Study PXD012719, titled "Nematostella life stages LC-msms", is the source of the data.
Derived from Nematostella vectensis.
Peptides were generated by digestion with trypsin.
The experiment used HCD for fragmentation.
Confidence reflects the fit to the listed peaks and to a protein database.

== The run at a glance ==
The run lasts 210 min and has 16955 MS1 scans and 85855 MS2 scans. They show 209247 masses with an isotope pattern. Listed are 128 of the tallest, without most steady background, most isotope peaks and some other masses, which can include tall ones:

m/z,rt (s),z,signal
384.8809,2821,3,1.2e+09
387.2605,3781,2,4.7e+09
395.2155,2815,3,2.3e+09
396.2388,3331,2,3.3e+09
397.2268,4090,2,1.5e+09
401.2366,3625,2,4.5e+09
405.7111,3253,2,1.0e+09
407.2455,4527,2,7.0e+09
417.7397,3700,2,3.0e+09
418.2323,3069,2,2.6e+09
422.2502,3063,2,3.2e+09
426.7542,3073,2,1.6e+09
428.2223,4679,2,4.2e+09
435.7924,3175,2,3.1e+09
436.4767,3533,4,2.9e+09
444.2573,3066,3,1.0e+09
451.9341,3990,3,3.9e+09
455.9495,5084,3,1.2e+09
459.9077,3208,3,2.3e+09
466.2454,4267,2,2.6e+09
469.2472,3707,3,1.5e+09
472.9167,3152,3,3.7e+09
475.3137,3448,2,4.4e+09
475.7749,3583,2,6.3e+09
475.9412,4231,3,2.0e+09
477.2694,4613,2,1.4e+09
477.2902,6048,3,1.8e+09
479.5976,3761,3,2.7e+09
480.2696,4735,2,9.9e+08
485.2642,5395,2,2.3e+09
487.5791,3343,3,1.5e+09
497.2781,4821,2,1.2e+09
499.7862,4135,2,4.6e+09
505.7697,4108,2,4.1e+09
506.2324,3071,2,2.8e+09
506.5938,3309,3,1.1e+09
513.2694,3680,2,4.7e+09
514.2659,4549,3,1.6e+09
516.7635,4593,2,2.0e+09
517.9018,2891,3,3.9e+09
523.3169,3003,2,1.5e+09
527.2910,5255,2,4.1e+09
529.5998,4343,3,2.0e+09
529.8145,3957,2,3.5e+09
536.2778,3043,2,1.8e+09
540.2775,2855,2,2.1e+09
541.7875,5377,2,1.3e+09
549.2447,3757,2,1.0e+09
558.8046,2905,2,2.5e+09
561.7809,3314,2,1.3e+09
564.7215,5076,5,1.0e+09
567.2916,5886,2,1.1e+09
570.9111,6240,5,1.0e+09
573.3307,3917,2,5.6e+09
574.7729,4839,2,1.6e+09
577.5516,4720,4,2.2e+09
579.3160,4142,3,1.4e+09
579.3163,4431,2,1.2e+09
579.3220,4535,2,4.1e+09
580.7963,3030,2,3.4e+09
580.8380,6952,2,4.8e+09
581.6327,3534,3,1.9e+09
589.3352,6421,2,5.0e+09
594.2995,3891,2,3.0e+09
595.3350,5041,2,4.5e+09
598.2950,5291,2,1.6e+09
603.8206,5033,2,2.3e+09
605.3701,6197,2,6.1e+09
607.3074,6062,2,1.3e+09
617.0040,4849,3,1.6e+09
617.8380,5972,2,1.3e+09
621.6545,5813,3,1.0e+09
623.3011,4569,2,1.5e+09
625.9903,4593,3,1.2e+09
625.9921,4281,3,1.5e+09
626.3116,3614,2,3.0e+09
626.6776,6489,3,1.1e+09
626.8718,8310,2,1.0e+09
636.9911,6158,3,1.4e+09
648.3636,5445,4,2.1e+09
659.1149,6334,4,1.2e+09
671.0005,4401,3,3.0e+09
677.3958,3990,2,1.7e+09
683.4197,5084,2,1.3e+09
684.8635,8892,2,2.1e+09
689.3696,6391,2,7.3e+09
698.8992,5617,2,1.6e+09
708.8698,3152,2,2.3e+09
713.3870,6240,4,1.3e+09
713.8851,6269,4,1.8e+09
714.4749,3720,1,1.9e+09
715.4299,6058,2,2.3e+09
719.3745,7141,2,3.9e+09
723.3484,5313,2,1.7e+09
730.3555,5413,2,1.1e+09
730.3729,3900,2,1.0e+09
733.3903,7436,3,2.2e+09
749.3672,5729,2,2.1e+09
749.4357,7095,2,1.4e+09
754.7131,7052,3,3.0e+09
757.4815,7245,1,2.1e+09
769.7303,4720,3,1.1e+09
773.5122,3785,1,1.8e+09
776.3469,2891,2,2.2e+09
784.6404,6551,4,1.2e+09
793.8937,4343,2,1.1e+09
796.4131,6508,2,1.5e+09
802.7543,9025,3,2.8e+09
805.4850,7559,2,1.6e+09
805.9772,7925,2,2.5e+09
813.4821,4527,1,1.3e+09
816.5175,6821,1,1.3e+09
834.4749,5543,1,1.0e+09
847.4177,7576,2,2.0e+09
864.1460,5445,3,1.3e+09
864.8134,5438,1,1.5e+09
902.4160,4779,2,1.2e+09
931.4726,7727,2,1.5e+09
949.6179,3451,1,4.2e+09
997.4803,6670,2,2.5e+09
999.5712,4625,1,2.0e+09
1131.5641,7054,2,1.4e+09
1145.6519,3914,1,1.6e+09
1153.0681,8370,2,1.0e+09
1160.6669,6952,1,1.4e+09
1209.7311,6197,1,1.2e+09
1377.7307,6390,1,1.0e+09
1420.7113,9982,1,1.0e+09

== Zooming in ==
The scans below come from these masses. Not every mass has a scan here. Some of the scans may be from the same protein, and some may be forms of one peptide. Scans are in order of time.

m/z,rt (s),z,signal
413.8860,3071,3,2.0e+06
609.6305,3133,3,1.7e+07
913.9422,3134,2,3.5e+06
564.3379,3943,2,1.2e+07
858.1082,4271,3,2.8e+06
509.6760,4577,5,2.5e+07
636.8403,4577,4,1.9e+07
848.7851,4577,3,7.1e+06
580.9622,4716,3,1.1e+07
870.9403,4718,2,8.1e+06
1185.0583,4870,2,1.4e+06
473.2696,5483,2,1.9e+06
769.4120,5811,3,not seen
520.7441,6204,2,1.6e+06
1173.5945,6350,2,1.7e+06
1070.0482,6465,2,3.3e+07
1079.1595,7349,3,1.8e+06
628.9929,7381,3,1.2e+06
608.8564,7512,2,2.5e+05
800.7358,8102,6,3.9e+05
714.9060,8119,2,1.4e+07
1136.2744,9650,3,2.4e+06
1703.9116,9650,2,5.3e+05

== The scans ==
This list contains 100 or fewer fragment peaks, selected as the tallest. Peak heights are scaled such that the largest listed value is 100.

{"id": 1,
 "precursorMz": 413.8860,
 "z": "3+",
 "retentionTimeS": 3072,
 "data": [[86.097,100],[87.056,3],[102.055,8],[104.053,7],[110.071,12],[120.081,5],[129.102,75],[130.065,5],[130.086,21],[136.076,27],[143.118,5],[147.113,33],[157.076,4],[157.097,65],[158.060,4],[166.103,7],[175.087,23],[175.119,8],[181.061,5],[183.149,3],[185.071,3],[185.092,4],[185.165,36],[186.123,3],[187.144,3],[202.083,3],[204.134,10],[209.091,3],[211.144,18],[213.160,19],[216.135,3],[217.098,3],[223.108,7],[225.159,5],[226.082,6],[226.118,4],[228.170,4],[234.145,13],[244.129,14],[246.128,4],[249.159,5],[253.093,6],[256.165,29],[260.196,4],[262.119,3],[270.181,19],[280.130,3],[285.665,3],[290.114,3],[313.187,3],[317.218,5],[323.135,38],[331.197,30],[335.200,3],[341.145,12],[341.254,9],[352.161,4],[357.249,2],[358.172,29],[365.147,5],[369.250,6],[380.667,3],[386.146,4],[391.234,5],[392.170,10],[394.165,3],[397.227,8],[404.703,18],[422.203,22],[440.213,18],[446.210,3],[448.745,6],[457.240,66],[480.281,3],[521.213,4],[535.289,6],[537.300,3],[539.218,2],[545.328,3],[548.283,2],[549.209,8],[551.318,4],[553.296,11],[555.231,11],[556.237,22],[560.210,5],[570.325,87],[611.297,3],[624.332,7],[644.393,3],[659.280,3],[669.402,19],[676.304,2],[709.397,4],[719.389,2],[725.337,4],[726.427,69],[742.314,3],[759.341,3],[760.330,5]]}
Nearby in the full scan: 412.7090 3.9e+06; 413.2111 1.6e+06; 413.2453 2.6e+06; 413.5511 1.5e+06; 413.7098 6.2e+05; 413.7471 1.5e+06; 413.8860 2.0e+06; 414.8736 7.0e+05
Marked peaks: 86.097 imm(L/I); 87.056 imm(N); 102.055 a1; 110.071 imm(H); 129.102 y1-18; 130.086 y1-17; 147.113 y1; 157.097 y3-18(2+); 166.103 y3(2+); 216.135 y2-18; 226.082 b2-18; 234.145 y2; 313.187 y3-18; 331.197 y3; 352.161 internal-VDH; 391.234 y7(2+); 446.210 b8-17(2+); 448.745 y8(2+); 545.328 y5; 644.393 y6; 676.304 b6-18
Peptide: ENVDHVTIPSK as its M+1 isotope
Confidence: firm
From: Isoleucine--tRNA ligase, cytoplasmic (NEMVEDRAFT_v1g168885, A7SCA3)

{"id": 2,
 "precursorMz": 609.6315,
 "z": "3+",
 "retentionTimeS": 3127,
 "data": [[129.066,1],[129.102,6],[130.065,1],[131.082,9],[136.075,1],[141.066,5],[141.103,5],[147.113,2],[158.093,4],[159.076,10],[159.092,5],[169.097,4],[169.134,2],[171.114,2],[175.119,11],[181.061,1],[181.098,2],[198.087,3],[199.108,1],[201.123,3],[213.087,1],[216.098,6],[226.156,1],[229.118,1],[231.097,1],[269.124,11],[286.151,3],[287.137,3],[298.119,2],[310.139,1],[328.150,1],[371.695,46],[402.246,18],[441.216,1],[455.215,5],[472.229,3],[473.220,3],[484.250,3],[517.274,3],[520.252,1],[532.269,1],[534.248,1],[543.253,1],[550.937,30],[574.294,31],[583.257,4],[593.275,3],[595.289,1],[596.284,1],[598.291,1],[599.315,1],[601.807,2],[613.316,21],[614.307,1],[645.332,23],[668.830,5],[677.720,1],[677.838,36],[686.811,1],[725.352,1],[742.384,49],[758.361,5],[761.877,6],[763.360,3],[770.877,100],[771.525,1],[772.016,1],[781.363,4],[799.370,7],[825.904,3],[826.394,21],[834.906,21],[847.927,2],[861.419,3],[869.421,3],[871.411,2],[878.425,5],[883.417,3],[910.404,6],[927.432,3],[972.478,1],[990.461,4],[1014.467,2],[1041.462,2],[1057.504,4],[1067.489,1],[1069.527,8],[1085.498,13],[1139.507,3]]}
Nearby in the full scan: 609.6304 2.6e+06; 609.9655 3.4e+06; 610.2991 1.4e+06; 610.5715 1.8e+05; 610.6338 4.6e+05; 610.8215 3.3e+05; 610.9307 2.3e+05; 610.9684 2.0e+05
Marked peaks: 129.066 internal-AG; 131.082 a2; 141.066 b2-18; 141.103 internal-PA-28; 158.093 y1-17; 159.076 b2; 159.092 imm(W); 169.097 internal-PA; 171.114 internal-PT-28; 175.119 y1; 181.098 internal-PT-18; 198.087 internal-SQ-18; 199.108 internal-PT; 213.087 internal-TE-18; 216.098 internal-SQ; 231.097 internal-TE; 269.124 b3-18; 286.151 internal-ER; 287.137 b3; 310.139 internal-PTE-18; 328.150 internal-PTE; 371.695 y7(2+); 402.246 y3; 472.229 internal-WER; 484.250 internal-ERPT; 517.274 y4; 534.248 b9-18(2+); 543.253 b9(2+); 574.294 y5; 613.316 y11(2+); 645.332 y6; 668.830 y12-18(2+); 677.838 y12(2+); 725.352 y7-17; 742.384 y7; 758.361 b6; 761.877 y13-18(2+); 770.877 y13(2+); 825.904 y14-18(2+); 826.394 y14-17(2+); 834.906 y14(2+); 869.421 y15-18(2+); 878.425 y15(2+); 972.478 y9; 1057.504 a9; 1067.489 b9-18; 1069.527 y10; 1085.498 b9
Peptide: ASQWERPTEPAGDQVR
Confidence: firm
From: Peptidyl-prolyl cis-trans isomerase (NEMVEDRAFT_v1g170242, A7SG38)

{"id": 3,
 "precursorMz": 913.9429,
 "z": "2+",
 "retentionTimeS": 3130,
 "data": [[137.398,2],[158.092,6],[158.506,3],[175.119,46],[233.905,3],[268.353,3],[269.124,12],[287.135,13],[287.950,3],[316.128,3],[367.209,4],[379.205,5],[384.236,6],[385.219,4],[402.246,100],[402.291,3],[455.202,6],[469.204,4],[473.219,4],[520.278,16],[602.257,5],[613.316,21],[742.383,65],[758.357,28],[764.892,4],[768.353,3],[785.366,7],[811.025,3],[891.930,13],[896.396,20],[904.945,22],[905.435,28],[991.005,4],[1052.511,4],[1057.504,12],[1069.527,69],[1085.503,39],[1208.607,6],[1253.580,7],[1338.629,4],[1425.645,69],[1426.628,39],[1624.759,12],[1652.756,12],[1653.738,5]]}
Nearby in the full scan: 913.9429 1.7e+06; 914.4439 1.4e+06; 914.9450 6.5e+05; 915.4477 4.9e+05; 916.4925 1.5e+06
Same neutral mass as scan 2, at another charge and at about the same time. Shared peaks include scan 2's b3, b6, b9, y1, y3, y7, y10 and y11(2+).
Marked peaks: 158.092 y1-17; 175.119 y1; 269.124 b3-18; 287.135 b3; 316.128 internal-WE; 384.236 y3-18; 385.219 y3-17; 402.246 y3; 455.202 b4-18; 469.204 internal-PAGDQ; 473.219 b4; 602.257 b5; 613.316 y11(2+); 742.383 y7; 758.357 b6; 768.353 b14-18(2+); 904.945 precursor-18(2+); 905.435 precursor-17(2+); 1052.511 y10-17; 1057.504 a9; 1069.527 y10; 1085.503 b9; 1208.607 y11-17; 1253.580 b11; 1425.645 b13; 1652.756 b15
Peptide: ASQWERPTEPAGDQVR
Confidence: firm
From: Peptidyl-prolyl cis-trans isomerase (NEMVEDRAFT_v1g170242, A7SG38)

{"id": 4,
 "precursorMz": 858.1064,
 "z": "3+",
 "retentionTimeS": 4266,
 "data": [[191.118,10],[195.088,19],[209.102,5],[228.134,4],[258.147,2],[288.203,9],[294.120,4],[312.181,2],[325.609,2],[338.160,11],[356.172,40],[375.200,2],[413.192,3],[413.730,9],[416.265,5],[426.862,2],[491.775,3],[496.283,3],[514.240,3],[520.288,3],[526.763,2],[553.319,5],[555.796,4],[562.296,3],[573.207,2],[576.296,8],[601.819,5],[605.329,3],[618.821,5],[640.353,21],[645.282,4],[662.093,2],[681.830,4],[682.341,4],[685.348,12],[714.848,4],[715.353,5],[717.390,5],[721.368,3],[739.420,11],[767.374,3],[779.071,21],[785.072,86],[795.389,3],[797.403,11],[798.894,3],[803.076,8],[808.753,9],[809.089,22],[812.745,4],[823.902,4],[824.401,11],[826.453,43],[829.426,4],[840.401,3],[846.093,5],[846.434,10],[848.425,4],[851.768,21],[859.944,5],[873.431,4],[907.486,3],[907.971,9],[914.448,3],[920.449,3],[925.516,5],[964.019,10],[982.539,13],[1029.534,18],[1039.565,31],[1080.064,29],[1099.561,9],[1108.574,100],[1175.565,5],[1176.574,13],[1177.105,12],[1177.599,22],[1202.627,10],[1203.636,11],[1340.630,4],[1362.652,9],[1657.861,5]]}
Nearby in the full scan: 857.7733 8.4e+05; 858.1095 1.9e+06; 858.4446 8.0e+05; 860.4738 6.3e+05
Marked peaks: 191.118 a2; 195.088 internal-HG; 209.102 internal-AH; 288.203 y2; 338.160 b3-18; 356.172 b3; 413.192 b4; 413.730 y7(2+); 416.265 y3; 491.775 y9(2+); 514.240 b5; 520.288 y10(2+); 553.319 y4; 555.796 b10(2+); 601.819 y11(2+); 605.329 b11(2+); 640.353 y5; 645.282 b6; 681.830 y12(2+); 685.348 b12(2+); 739.420 y6; 785.072 y21(3+); 795.389 b14(2+); 808.753 y22(3+); 809.089 y22(3+) 13C; 823.902 b15(2+); 824.401 b15(2+) 13C; 826.453 y7; 829.426 y15(2+); 851.768 precursor-18(3+); 873.431 b16(2+); 907.486 y16(2+); 925.516 y8; 964.019 y17(2+); 982.539 y9; 1029.534 y18(2+); 1039.565 y10; 1080.064 y19(2+); 1099.561 y20-18(2+); 1108.574 y20(2+); 1177.105 y21(2+); 1177.599 y21(2+) 13C; 1202.627 y11; 1203.636 y11 13C; 1362.652 y12; 1657.861 y15
Peptide: FAHGTMLRPVVC[Carbamidomethyl]YGGVSVSHQLR as its M+1 isotope
Confidence: firm
From: RNA helicase (NEMVEDRAFT_v1g88129, A7RNU5)

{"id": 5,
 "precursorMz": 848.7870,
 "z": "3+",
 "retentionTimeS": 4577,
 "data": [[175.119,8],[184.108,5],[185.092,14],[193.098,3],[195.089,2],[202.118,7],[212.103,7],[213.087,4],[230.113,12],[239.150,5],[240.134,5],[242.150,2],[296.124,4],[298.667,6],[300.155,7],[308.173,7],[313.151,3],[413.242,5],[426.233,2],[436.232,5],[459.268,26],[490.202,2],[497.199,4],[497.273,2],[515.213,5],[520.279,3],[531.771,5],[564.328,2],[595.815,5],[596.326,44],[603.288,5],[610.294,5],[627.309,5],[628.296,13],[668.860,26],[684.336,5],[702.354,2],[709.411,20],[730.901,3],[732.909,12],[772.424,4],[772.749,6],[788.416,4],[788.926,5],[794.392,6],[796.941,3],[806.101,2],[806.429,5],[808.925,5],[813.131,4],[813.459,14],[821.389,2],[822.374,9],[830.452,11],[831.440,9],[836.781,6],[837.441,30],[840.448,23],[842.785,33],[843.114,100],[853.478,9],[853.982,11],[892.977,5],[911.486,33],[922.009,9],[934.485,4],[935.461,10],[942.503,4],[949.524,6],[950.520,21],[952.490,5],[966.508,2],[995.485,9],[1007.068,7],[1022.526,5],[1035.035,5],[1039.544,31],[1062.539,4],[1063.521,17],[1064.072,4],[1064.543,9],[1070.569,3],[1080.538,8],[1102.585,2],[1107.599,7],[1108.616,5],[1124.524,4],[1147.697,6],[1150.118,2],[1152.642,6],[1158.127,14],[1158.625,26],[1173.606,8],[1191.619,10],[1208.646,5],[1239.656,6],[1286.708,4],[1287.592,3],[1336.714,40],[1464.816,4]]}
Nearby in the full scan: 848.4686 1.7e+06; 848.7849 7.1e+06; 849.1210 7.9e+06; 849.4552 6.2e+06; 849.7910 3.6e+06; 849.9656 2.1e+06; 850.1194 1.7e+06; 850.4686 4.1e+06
Marked peaks: 175.119 y1; 185.092 internal-PS; 195.089 internal-GH; 202.118 a2; 212.103 b2-18; 213.087 b2-17; 230.113 b2; 242.150 internal-LQ; 298.667 y5(2+); 308.173 internal-LGH; 313.151 b3-18; 426.233 internal-PSIQ; 436.232 internal-GHLQ; 459.268 y4; 497.273 internal-PSIQA; 515.213 b5-17; 520.279 y9(2+); 531.771 b10-18(2+); 595.815 b11-18(2+); 596.326 y5; 627.309 b6-18; 628.296 b6-17; 668.860 y12(2+); 684.336 b7-18; 709.411 y6; 732.909 y13(2+); 788.416 y14-17(2+); 796.941 y14(2+); 806.101 y22(3+); 806.429 y22(3+) 13C; 808.925 b15-17(2+); 821.389 b8-18; 822.374 b8-17; 840.448 y7; 842.785 precursor-18(3+); 843.114 precursor-17(3+); 853.478 y15(2+); 853.982 y15(2+) 13C; 911.486 y8; 922.009 y16(2+); 934.485 b9-18; 935.461 b9-17; 950.520 y17(2+); 952.490 b9; 966.508 b18-17(2+); 1007.068 y18(2+); 1022.526 y9-17; 1035.035 b19-17(2+); 1039.544 y9; 1062.539 b10-18; 1063.521 b10-17; 1064.072 y19(2+); 1080.538 b10; 1107.599 y20(2+); 1152.642 y10; 1158.127 y21(2+); 1158.625 y21(2+) 13C; 1191.619 b11-17; 1208.646 b11; 1239.656 y11; 1336.714 y12; 1464.816 y13
Peptide: QTTSNLGHLQKPSIQAMIHGLNR
Confidence: firm
From: 26S proteasome non-ATPase regulatory subunit 14 (NEMVEDRAFT_v1g239961, A7RQF7)

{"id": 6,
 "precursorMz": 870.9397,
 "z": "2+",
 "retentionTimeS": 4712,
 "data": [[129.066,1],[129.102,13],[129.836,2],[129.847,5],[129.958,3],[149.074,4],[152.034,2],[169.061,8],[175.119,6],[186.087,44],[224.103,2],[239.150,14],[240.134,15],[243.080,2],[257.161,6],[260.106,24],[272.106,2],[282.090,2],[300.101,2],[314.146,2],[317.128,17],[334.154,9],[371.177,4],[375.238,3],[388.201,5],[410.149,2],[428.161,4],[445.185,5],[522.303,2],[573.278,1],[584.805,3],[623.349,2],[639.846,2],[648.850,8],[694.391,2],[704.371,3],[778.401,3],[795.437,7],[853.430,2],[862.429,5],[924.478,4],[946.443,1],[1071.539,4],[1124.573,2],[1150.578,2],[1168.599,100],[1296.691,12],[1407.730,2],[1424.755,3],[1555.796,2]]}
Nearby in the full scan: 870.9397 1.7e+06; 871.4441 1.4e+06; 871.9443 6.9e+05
Marked peaks: 169.061 b2-17; 175.119 y1; 186.087 b2; 257.161 internal-QK; 260.106 internal-QM; 300.101 b3-17; 317.128 b3; 375.238 y3; 388.201 internal-MQK; 428.161 b4-17; 445.185 b4; 522.303 y4; 573.278 b5; 584.805 y10(2+); 623.349 y5; 639.846 y11-18(2+); 648.850 y11(2+); 694.391 y6; 704.371 y12-17(2+); 778.401 y13(2+); 795.437 y7; 862.429 precursor-17(2+); 924.478 y8; 946.443 b8; 1071.539 y9; 1150.578 y10-18; 1168.599 y10; 1296.691 y11; 1407.730 y12-17; 1424.755 y12; 1555.796 y13
Peptide: GQMQKPFETATFSLR
Confidence: firm
From: Peptidyl-prolyl cis-trans isomerase (NEMVEDRAFT_v1g170242, A7SG38)

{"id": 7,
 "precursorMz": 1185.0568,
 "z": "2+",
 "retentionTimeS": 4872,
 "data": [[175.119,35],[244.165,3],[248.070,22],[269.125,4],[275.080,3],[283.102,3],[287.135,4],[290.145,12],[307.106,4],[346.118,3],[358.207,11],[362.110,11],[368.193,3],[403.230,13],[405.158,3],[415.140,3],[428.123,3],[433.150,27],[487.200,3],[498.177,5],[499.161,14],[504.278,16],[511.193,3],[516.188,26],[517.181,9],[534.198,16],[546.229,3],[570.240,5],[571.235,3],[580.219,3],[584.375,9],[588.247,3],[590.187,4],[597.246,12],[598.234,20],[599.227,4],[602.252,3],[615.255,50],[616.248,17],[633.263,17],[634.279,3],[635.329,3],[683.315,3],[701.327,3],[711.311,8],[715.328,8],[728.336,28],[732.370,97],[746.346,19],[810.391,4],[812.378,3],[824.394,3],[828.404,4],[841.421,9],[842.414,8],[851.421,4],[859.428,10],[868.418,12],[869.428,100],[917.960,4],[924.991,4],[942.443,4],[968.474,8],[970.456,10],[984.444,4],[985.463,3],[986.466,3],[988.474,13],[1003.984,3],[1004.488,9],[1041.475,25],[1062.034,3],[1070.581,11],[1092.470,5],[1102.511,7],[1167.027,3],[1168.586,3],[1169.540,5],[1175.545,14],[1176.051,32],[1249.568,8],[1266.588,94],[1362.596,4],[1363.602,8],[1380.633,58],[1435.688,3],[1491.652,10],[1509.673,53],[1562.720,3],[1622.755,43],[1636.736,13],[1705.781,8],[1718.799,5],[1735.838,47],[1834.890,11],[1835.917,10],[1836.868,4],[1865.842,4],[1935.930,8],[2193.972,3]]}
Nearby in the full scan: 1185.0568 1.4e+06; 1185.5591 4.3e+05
Marked peaks: 175.119 y1; 248.070 b2; 269.125 internal-NAT-18; 275.080 internal-C[Carbamidomethyl]N; 287.135 internal-NAT; 290.145 y2; 346.118 internal-C[Carbamidomethyl]NA; 362.110 b3; 403.230 y3; 415.140 b4-18; 433.150 b4; 504.278 y4; 516.188 b5-18; 517.181 b5-17; 534.198 b5; 615.255 b6-18; 616.248 b6-17; 633.263 b6; 635.329 y5; 728.336 b7-18; 732.370 y6; 746.346 b7; 841.421 b8-18; 842.414 b8-17; 851.421 y7-18; 859.428 b8; 868.418 y15(2+); 869.428 y7; 917.960 y16(2+); 968.474 y17(2+); 970.456 b9-18; 984.444 y8; 988.474 b9; 1003.984 y18(2+); 1004.488 y18(2+) 13C; 1041.475 y9; 1102.511 b10; 1169.540 y10; 1175.545 precursor-18(2+); 1176.051 precursor-17(2+); 1249.568 y11-17; 1266.588 y11; 1362.596 y12-18; 1363.602 y12-17; 1380.633 y12; 1491.652 y13-18; 1509.673 y13; 1622.755 y14; 1636.736 b15; 1718.799 y15-17; 1735.838 y15; 1834.890 y16; 1935.930 y17; 2193.972 b20
Peptide: SC[Carbamidomethyl]NATVLLENPQGDHPMTLDR as its M+1 isotope
Confidence: firm
From: Isoleucine--tRNA ligase, cytoplasmic (NEMVEDRAFT_v1g168885, A7SCA3)

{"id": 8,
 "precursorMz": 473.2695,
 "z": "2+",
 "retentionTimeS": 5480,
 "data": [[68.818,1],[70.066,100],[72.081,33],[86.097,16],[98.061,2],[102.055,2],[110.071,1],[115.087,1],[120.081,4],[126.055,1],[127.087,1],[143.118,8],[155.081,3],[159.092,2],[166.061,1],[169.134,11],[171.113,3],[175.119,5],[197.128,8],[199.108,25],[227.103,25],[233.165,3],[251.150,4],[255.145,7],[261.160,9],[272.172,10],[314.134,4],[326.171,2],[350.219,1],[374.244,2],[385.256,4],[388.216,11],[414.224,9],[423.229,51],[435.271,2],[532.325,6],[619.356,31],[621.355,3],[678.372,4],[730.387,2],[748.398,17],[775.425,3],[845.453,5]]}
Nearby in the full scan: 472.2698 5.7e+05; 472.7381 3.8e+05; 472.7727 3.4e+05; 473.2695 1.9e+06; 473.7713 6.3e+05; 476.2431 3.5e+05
Marked peaks: 70.066 imm(P); 72.081 imm(V); 86.097 imm(L/I); 120.081 imm(F); 127.087 internal-PG-28; 143.118 a2; 155.081 internal-PG; 159.092 imm(W); 169.134 internal-VP-28; 171.113 b2; 175.119 y1; 197.128 internal-VP; 233.165 internal-FI-28; 261.160 internal-FI; 388.216 y6(2+); 435.271 y3; 621.355 y4; 678.372 y5; 775.425 y6
Peptide: AVPGWFIR
Confidence: firm
From: Isoleucine--tRNA ligase, cytoplasmic (NEMVEDRAFT_v1g168885, A7SCA3)

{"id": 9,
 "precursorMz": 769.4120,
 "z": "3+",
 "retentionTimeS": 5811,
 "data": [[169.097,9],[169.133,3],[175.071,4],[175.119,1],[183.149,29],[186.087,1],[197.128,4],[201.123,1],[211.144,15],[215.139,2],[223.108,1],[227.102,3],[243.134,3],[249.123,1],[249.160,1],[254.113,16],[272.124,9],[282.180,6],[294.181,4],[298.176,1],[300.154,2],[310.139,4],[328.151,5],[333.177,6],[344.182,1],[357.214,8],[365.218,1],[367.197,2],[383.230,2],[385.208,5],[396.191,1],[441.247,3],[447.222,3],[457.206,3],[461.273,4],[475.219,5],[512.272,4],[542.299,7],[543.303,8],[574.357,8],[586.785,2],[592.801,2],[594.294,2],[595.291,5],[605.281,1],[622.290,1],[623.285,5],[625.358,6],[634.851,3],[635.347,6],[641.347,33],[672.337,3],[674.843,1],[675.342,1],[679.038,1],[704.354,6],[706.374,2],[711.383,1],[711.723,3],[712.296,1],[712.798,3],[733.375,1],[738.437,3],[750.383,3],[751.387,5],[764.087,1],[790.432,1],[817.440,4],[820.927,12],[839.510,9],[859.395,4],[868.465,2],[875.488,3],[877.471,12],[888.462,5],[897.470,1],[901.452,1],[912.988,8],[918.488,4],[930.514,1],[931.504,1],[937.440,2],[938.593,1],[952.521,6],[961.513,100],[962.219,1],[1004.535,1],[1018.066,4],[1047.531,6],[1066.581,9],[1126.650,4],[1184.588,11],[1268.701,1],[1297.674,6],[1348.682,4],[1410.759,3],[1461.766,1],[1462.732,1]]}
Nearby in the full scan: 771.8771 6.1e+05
Marked peaks: 169.097 internal-PA; 175.071 b2; 183.149 internal-PL-28; 197.128 internal-LT-18; 211.144 internal-PL; 215.139 internal-LT; 243.134 internal-EI; 254.113 b3-18; 272.124 b3; 282.180 internal-LPA; 298.176 internal-SPL; 333.177 y3; 344.182 internal-LTE; 357.214 a4; 367.197 b4-18; 383.230 internal-PALT; 385.208 b4; 461.273 y4; 512.272 internal-PALTE; 574.357 y5; 592.801 y10(2+); 625.358 internal-PALTEI; 679.038 y18(3+); 790.432 y7; 820.927 y14(2+); 868.465 y15-18(2+); 877.471 y15(2+); 912.988 y16(2+); 918.488 y8; 961.513 y17(2+); 1018.066 y18(2+); 1047.531 y9; 1066.581 y19(2+); 1184.588 y10; 1297.674 y11; 1410.759 y12
Peptide: SSPLPALTEIIHEQTDIKGEK
Confidence: firm
From: Isoleucine--tRNA ligase, cytoplasmic (NEMVEDRAFT_v1g168885, A7SCA3)
Probable co-eluting peptide: SHLTEAGYFATPVLLGTNGVEK/3 at m/z 768.73, with 704.354 y7; 817.440 y8; 859.395 b8; 1126.650 y11

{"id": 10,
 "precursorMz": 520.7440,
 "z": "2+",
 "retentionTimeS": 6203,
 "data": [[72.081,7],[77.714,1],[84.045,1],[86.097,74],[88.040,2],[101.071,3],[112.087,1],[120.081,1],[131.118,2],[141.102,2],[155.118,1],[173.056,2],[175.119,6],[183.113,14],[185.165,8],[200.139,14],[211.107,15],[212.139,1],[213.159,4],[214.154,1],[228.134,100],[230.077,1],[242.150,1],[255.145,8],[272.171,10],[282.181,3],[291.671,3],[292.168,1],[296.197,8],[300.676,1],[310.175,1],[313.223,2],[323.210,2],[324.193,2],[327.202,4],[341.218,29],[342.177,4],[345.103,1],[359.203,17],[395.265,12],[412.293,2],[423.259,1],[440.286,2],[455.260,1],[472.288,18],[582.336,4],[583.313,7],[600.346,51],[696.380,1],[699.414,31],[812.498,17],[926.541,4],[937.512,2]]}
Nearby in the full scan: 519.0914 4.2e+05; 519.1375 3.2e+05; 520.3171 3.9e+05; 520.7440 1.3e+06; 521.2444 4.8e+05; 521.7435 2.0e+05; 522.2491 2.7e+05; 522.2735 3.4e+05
Marked peaks: no assignments
Peptide: no reliable match

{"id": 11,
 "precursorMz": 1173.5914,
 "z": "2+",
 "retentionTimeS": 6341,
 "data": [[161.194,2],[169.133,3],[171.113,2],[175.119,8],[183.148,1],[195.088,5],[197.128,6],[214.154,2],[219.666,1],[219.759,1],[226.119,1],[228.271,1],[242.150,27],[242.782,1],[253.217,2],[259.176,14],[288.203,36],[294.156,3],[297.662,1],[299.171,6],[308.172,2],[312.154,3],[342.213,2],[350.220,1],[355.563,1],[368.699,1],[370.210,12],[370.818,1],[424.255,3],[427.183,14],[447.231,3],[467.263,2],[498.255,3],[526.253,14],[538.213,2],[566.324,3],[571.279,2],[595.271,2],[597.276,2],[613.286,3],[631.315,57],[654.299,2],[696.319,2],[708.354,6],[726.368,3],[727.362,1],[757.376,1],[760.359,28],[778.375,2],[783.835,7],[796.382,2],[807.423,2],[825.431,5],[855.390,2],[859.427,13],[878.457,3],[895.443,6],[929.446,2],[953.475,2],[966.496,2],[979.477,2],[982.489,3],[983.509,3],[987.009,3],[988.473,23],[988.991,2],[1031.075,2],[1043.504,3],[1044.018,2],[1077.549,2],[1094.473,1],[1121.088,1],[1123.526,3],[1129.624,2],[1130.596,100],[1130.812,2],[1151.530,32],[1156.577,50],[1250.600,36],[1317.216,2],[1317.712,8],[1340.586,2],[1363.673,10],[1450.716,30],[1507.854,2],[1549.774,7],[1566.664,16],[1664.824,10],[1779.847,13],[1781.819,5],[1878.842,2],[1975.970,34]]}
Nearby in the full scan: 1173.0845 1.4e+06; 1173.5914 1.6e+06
Marked peaks: 169.133 internal-PV-28; 171.113 internal-GL; 175.119 y1; 197.128 internal-PV; 214.154 a3; 226.119 internal-QP; 242.150 b3; 299.171 internal-GLQ; 312.154 internal-PVD; 342.213 a4; 370.210 b4; 427.183 internal-PVDD; 447.231 y4; 467.263 b5; 526.253 internal-PVDDV; 566.324 b6; 613.286 internal-PVDDVS; 631.315 y6; 760.359 y7; 778.375 b8-18; 796.382 b8; 859.427 y8; 895.443 b9; 979.477 y18-18(2+); 982.489 b10; 988.473 y9; 1043.504 y19-18(2+); 1044.018 y19-17(2+); 1077.549 b11-18; 1151.530 y10; 1250.600 y11; 1363.673 y12; 1450.716 y13; 1549.774 y14; 1664.824 y15; 1779.847 y16; 1975.970 y18
Peptide: AGLQPVDDVSIVYEVEPSGSQR as its M+1 isotope
Confidence: firm
From: Isoleucine--tRNA ligase, cytoplasmic (NEMVEDRAFT_v1g168885, A7SCA3)

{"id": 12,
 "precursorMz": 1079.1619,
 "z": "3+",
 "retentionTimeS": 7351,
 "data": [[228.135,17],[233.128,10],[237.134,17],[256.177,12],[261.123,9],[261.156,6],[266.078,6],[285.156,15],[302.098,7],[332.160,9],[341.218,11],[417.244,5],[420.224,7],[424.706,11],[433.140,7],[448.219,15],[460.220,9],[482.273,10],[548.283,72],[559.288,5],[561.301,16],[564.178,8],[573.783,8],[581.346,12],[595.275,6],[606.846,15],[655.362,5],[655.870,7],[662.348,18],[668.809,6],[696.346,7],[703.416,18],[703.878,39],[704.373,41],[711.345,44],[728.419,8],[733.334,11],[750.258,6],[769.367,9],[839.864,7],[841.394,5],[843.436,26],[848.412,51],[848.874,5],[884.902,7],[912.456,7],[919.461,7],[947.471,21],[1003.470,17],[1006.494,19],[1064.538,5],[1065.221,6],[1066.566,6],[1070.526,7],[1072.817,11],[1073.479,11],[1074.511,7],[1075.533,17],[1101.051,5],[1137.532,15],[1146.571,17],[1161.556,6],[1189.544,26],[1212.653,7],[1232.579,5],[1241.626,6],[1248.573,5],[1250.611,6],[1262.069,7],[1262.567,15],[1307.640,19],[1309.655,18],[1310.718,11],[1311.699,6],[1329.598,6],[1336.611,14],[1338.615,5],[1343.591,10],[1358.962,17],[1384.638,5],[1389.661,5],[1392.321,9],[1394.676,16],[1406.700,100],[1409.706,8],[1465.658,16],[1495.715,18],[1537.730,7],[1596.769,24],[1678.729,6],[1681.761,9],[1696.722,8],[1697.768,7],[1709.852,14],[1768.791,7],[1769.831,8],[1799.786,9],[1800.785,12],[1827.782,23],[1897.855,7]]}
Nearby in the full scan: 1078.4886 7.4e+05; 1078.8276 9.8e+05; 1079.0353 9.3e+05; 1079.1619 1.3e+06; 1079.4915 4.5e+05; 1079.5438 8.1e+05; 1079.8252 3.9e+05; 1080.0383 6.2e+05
Marked peaks: 228.135 internal-QV; 233.128 b4-17(2+); 237.134 internal-VH; 256.177 b2; 261.123 internal-PY; 332.160 internal-PYA; 424.706 y6(2+); 460.220 internal-PYAQ; 482.273 b4; 548.283 y4; 559.288 internal-PYAQV; 573.783 y9(2+); 581.346 b5; 595.275 b9(2+); 668.809 b10(2+); 696.346 internal-PYAQVH; 711.345 y5; 728.419 b6; 733.334 b11(2+); 769.367 y12(2+); 839.864 b14-18(2+); 841.394 y14(2+); 843.436 b7; 848.412 y6; 848.874 b14(2+); 884.902 y15(2+); 947.471 y7; 1003.470 b8; 1072.817 precursor-17(3+); 1075.533 y8; 1146.571 y9; 1161.556 a9; 1189.544 b9; 1262.069 b21(2+); 1262.567 b21(2+) 13C; 1336.611 b10; 1343.591 b22(2+); 1389.661 y11-17; 1406.700 y11; 1465.658 b11; 1537.730 y12; 1678.729 b14-18; 1681.761 y14; 1696.722 b14; 1768.791 y15; 1799.786 a15; 1800.785 a15 13C; 1827.782 b15; 1897.855 y16
Peptide: RVPEVFDC[Carbamidomethyl]WFESGSMPYAQVHYPFER as its M+2 isotope
Confidence: firm
From: Isoleucine--tRNA ligase, cytoplasmic (NEMVEDRAFT_v1g168885, A7SCA3)

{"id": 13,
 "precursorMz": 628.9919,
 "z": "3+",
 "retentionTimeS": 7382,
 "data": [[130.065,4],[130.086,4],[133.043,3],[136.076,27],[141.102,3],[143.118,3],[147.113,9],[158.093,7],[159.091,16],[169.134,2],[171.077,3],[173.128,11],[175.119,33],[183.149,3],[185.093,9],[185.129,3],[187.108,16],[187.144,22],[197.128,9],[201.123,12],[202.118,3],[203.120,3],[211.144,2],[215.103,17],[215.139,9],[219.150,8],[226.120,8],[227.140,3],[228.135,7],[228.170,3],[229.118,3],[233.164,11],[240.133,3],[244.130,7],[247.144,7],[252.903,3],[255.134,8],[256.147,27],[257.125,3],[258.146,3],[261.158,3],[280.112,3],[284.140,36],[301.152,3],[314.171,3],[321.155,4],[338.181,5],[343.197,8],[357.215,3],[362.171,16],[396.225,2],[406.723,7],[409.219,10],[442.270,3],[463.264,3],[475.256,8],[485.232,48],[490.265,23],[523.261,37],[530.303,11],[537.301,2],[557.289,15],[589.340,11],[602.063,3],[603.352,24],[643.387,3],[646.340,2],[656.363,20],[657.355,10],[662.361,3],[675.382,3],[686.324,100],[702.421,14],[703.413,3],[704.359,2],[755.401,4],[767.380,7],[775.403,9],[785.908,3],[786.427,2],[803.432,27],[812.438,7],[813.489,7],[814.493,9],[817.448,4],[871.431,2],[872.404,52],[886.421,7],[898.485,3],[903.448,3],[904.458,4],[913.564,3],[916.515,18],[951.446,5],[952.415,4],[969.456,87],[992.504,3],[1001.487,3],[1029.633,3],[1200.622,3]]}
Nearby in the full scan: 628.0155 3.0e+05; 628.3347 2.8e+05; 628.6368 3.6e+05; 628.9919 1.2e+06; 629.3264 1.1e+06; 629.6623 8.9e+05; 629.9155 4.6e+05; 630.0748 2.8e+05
Marked peaks: 136.076 imm(Y); 158.093 y1-17; 159.091 imm(W); 175.119 y1; 183.149 internal-LP-28; 187.108 a2; 211.144 internal-LP; 215.103 b2; 219.150 internal-VF-28; 228.170 internal-VK; 233.164 internal-FL-28; 244.130 internal-KD; 247.144 internal-VF; 256.147 internal-PW-28; 261.158 internal-FL; 284.140 internal-PW; 314.171 b3; 321.155 y2-17; 338.181 y2; 343.197 internal-VKD; 362.171 internal-DVF; 409.219 y3; 442.270 b4; 475.256 internal-DVFL; 485.232 y7(2+); 490.265 internal-KDVF; 523.261 y4; 557.289 b5; 656.363 b6; 686.324 y5; 803.432 b7; 872.404 y6; 916.515 b8; 969.456 y7
Peptide: DVVKDVFLPWYNAYR
Confidence: firm
From: Isoleucine--tRNA ligase, cytoplasmic (NEMVEDRAFT_v1g168885, A7SCA3)

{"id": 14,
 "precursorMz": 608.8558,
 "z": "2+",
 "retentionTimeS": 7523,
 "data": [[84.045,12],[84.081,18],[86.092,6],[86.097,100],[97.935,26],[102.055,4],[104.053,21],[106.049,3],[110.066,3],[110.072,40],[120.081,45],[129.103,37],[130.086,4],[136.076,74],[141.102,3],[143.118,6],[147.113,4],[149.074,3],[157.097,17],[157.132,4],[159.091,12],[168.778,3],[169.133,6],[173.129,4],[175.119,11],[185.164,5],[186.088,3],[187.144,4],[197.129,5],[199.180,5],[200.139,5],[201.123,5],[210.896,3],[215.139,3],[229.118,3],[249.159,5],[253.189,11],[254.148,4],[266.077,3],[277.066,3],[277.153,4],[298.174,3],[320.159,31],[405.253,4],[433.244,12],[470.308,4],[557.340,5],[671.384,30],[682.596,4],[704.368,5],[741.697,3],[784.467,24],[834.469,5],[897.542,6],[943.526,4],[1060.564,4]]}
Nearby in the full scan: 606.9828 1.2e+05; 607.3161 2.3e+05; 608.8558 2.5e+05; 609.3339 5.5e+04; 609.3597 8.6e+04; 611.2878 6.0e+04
Marked peaks: 86.097 imm(L/I); 129.103 a1; 136.076 imm(Y); 157.097 b1; 169.133 internal-PV-28; 175.119 y1; 197.129 internal-PV; 249.159 internal-YL-28; 277.153 internal-YL; 320.159 b2; 405.253 a3; 433.244 b3; 470.308 y4; 557.340 y5; 671.384 y6; 784.467 y7; 943.526 b8
Peptide: [Carbamyl]-LYLINSPVVR
Confidence: good
From: Isoleucine--tRNA ligase, cytoplasmic (NEMVEDRAFT_v1g168885, A7SCA3)

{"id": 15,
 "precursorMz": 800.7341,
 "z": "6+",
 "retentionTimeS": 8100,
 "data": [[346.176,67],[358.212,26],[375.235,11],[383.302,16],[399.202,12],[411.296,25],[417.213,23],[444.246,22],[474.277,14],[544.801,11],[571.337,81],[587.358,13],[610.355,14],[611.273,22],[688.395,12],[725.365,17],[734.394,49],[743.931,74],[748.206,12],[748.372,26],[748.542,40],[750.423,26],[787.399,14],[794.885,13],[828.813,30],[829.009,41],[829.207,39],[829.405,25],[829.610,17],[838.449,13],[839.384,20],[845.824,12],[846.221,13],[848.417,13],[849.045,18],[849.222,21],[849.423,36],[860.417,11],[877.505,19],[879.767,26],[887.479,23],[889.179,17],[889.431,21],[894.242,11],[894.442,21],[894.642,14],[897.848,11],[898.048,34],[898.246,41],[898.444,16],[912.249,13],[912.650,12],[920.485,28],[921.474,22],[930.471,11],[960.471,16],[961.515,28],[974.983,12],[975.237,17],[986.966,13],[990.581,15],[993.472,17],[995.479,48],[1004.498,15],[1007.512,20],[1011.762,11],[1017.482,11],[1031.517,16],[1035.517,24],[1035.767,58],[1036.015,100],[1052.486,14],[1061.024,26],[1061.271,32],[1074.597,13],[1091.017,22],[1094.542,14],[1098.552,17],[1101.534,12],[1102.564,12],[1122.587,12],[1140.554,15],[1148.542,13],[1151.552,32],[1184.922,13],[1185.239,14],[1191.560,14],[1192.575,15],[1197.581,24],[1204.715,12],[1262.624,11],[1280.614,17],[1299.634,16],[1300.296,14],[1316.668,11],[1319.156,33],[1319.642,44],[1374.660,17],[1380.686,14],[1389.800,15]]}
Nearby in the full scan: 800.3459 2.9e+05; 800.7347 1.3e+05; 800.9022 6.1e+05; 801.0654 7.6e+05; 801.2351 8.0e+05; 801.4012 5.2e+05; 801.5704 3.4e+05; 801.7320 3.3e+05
Marked peaks: 444.246 y7(2+); 474.277 y4; 587.358 y5; 748.206 y37(6+); 748.372 y37(6+) 13C; 748.542 y37(6+) 13C2; 750.423 y6; 787.399 y13(2+); 879.767 y22(3+); 887.479 y7; 1017.482 y17(2+); 1091.017 y18(2+); 1140.554 y19(2+); 1299.634 y11-17; 1316.668 y11; 1319.156 y22(2+)
Peptide: LMAPFTPFLTEHIYQNMKPFIVFDESEKENDSIHYLMVPK
Confidence: good
From: Isoleucine--tRNA ligase, cytoplasmic (NEMVEDRAFT_v1g168885, A7SCA3)

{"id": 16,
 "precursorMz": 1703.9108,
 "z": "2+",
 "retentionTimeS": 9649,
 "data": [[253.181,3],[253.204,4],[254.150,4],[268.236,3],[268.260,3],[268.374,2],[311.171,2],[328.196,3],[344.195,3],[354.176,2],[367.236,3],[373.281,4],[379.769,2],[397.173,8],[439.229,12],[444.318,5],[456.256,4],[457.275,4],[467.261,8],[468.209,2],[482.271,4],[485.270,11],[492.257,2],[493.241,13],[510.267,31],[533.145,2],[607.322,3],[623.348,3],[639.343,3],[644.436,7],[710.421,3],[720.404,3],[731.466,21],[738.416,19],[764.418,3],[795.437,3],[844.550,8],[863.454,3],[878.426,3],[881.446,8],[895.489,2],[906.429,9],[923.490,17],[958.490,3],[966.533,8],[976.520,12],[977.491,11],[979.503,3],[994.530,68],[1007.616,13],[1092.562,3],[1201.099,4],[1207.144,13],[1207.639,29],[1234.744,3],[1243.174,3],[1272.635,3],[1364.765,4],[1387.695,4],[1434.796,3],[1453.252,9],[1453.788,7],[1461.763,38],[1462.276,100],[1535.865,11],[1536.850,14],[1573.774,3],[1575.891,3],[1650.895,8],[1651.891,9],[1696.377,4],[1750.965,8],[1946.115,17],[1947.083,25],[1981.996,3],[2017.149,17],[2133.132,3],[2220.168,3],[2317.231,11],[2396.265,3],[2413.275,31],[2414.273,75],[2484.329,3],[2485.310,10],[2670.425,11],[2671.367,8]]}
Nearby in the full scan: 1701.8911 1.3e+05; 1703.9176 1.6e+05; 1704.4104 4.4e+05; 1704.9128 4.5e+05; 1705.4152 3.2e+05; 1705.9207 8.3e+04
Marked peaks: 254.150 internal-PGV; 311.171 internal-PGVG; 354.176 b5-18; 367.236 internal-IPGV; 373.281 y3; 397.173 internal-PPSD; 439.229 internal-PGVGQ; 444.318 y4; 457.275 a6; 467.261 b6-18; 468.209 internal-PPSDA; 485.270 b6; 510.267 internal-PGVGQA; 639.343 b8; 644.436 y6; 710.421 a9; 720.404 b9-18; 731.466 y7; 738.416 b9; 795.437 b10; 844.550 y8; 923.490 b11; 966.533 a12; 976.520 b12-18; 977.491 b12-17; 994.530 b12; 1007.616 y9; 1207.144 y23(2+); 1207.639 y23(2+) 13C; 1234.744 y11; 1453.252 y29-17(2+); 1461.763 y29(2+); 1462.276 y29(2+) 13C; 1535.865 y14; 1650.895 y15; 1651.891 y15 13C; 2017.149 y19; 2396.265 y23-17; 2413.275 y23; 2414.273 y23 13C; 2484.329 y24
Peptide: LGSGGIPGVGQAPPSDAPVVDTAEQVYISSLALLK
Confidence: firm
From: 26S proteasome non-ATPase regulatory subunit 14 (NEMVEDRAFT_v1g239961, A7RQF7)

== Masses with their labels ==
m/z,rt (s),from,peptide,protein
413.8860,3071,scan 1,ENVDHVTIPSK as its M+1 isotope,"Isoleucine--tRNA ligase, cytoplasmic (A7SCA3)"
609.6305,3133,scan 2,ASQWERPTEPAGDQVR,Peptidyl-prolyl cis-trans isomerase (A7SG38)
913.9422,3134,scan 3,ASQWERPTEPAGDQVR,Peptidyl-prolyl cis-trans isomerase (A7SG38)
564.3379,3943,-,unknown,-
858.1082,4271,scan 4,FAHGTMLRPVVC[Carbamidomethyl]YGGVSVSHQLR as its M+1 isotope,RNA helicase (A7RNU5)
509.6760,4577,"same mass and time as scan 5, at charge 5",QTTSNLGHLQKPSIQAMIHGLNR,26S proteasome non-ATPase regulatory subunit 14 (A7RQF7)
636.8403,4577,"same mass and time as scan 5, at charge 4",QTTSNLGHLQKPSIQAMIHGLNR,26S proteasome non-ATPase regulatory subunit 14 (A7RQF7)
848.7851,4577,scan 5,QTTSNLGHLQKPSIQAMIHGLNR,26S proteasome non-ATPase regulatory subunit 14 (A7RQF7)
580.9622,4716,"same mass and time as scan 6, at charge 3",GQMQKPFETATFSLR,Peptidyl-prolyl cis-trans isomerase (A7SG38)
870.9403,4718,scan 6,GQMQKPFETATFSLR,Peptidyl-prolyl cis-trans isomerase (A7SG38)
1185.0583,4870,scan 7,SC[Carbamidomethyl]NATVLLENPQGDHPMTLDR as its M+1 isotope,"Isoleucine--tRNA ligase, cytoplasmic (A7SCA3)"
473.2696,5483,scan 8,AVPGWFIR,"Isoleucine--tRNA ligase, cytoplasmic (A7SCA3)"
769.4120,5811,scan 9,SSPLPALTEIIHEQTDIKGEK,"Isoleucine--tRNA ligase, cytoplasmic (A7SCA3)"
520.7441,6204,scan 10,unknown,-
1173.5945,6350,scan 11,AGLQPVDDVSIVYEVEPSGSQR as its M+1 isotope,"Isoleucine--tRNA ligase, cytoplasmic (A7SCA3)"
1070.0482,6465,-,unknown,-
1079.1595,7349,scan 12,RVPEVFDC[Carbamidomethyl]WFESGSMPYAQVHYPFER as its M+2 isotope,"Isoleucine--tRNA ligase, cytoplasmic (A7SCA3)"
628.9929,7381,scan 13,DVVKDVFLPWYNAYR,"Isoleucine--tRNA ligase, cytoplasmic (A7SCA3)"
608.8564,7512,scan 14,[Carbamyl]-LYLINSPVVR,"Isoleucine--tRNA ligase, cytoplasmic (A7SCA3)"
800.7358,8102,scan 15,LMAPFTPFLTEHIYQNMKPFIVFDESEKENDSIHYLMVPK,"Isoleucine--tRNA ligase, cytoplasmic (A7SCA3)"
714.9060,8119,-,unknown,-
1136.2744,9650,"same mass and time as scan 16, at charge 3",LGSGGIPGVGQAPPSDAPVVDTAEQVYISSLALLK,26S proteasome non-ATPase regulatory subunit 14 (A7RQF7)
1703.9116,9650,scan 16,LGSGGIPGVGQAPPSDAPVVDTAEQVYISSLALLK,26S proteasome non-ATPase regulatory subunit 14 (A7RQF7)

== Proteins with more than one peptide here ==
- Scans 1, 7, 8, 9, 11, 12, 13, 14 and 15: 9 peptides of Isoleucine--tRNA ligase, cytoplasmic (NEMVEDRAFT_v1g168885, A7SCA3). These scans cover residues 399-406, 489-499, 507-532, 613-622, 635-649, 756-795, 988-1009, 1031-1051 and 1095-1115 of its 1163 residues.
- Scans 2, 3 and 6: 2 peptides of Peptidyl-prolyl cis-trans isomerase (NEMVEDRAFT_v1g170242, A7SG38). These scans cover residues 28-43 and 115-129 of its 150 residues.
- Scans 5 and 16: 2 peptides of 26S proteasome non-ATPase regulatory subunit 14 (NEMVEDRAFT_v1g239961, A7RQF7). These scans cover residues 7-41 and 177-199 of its 310 residues.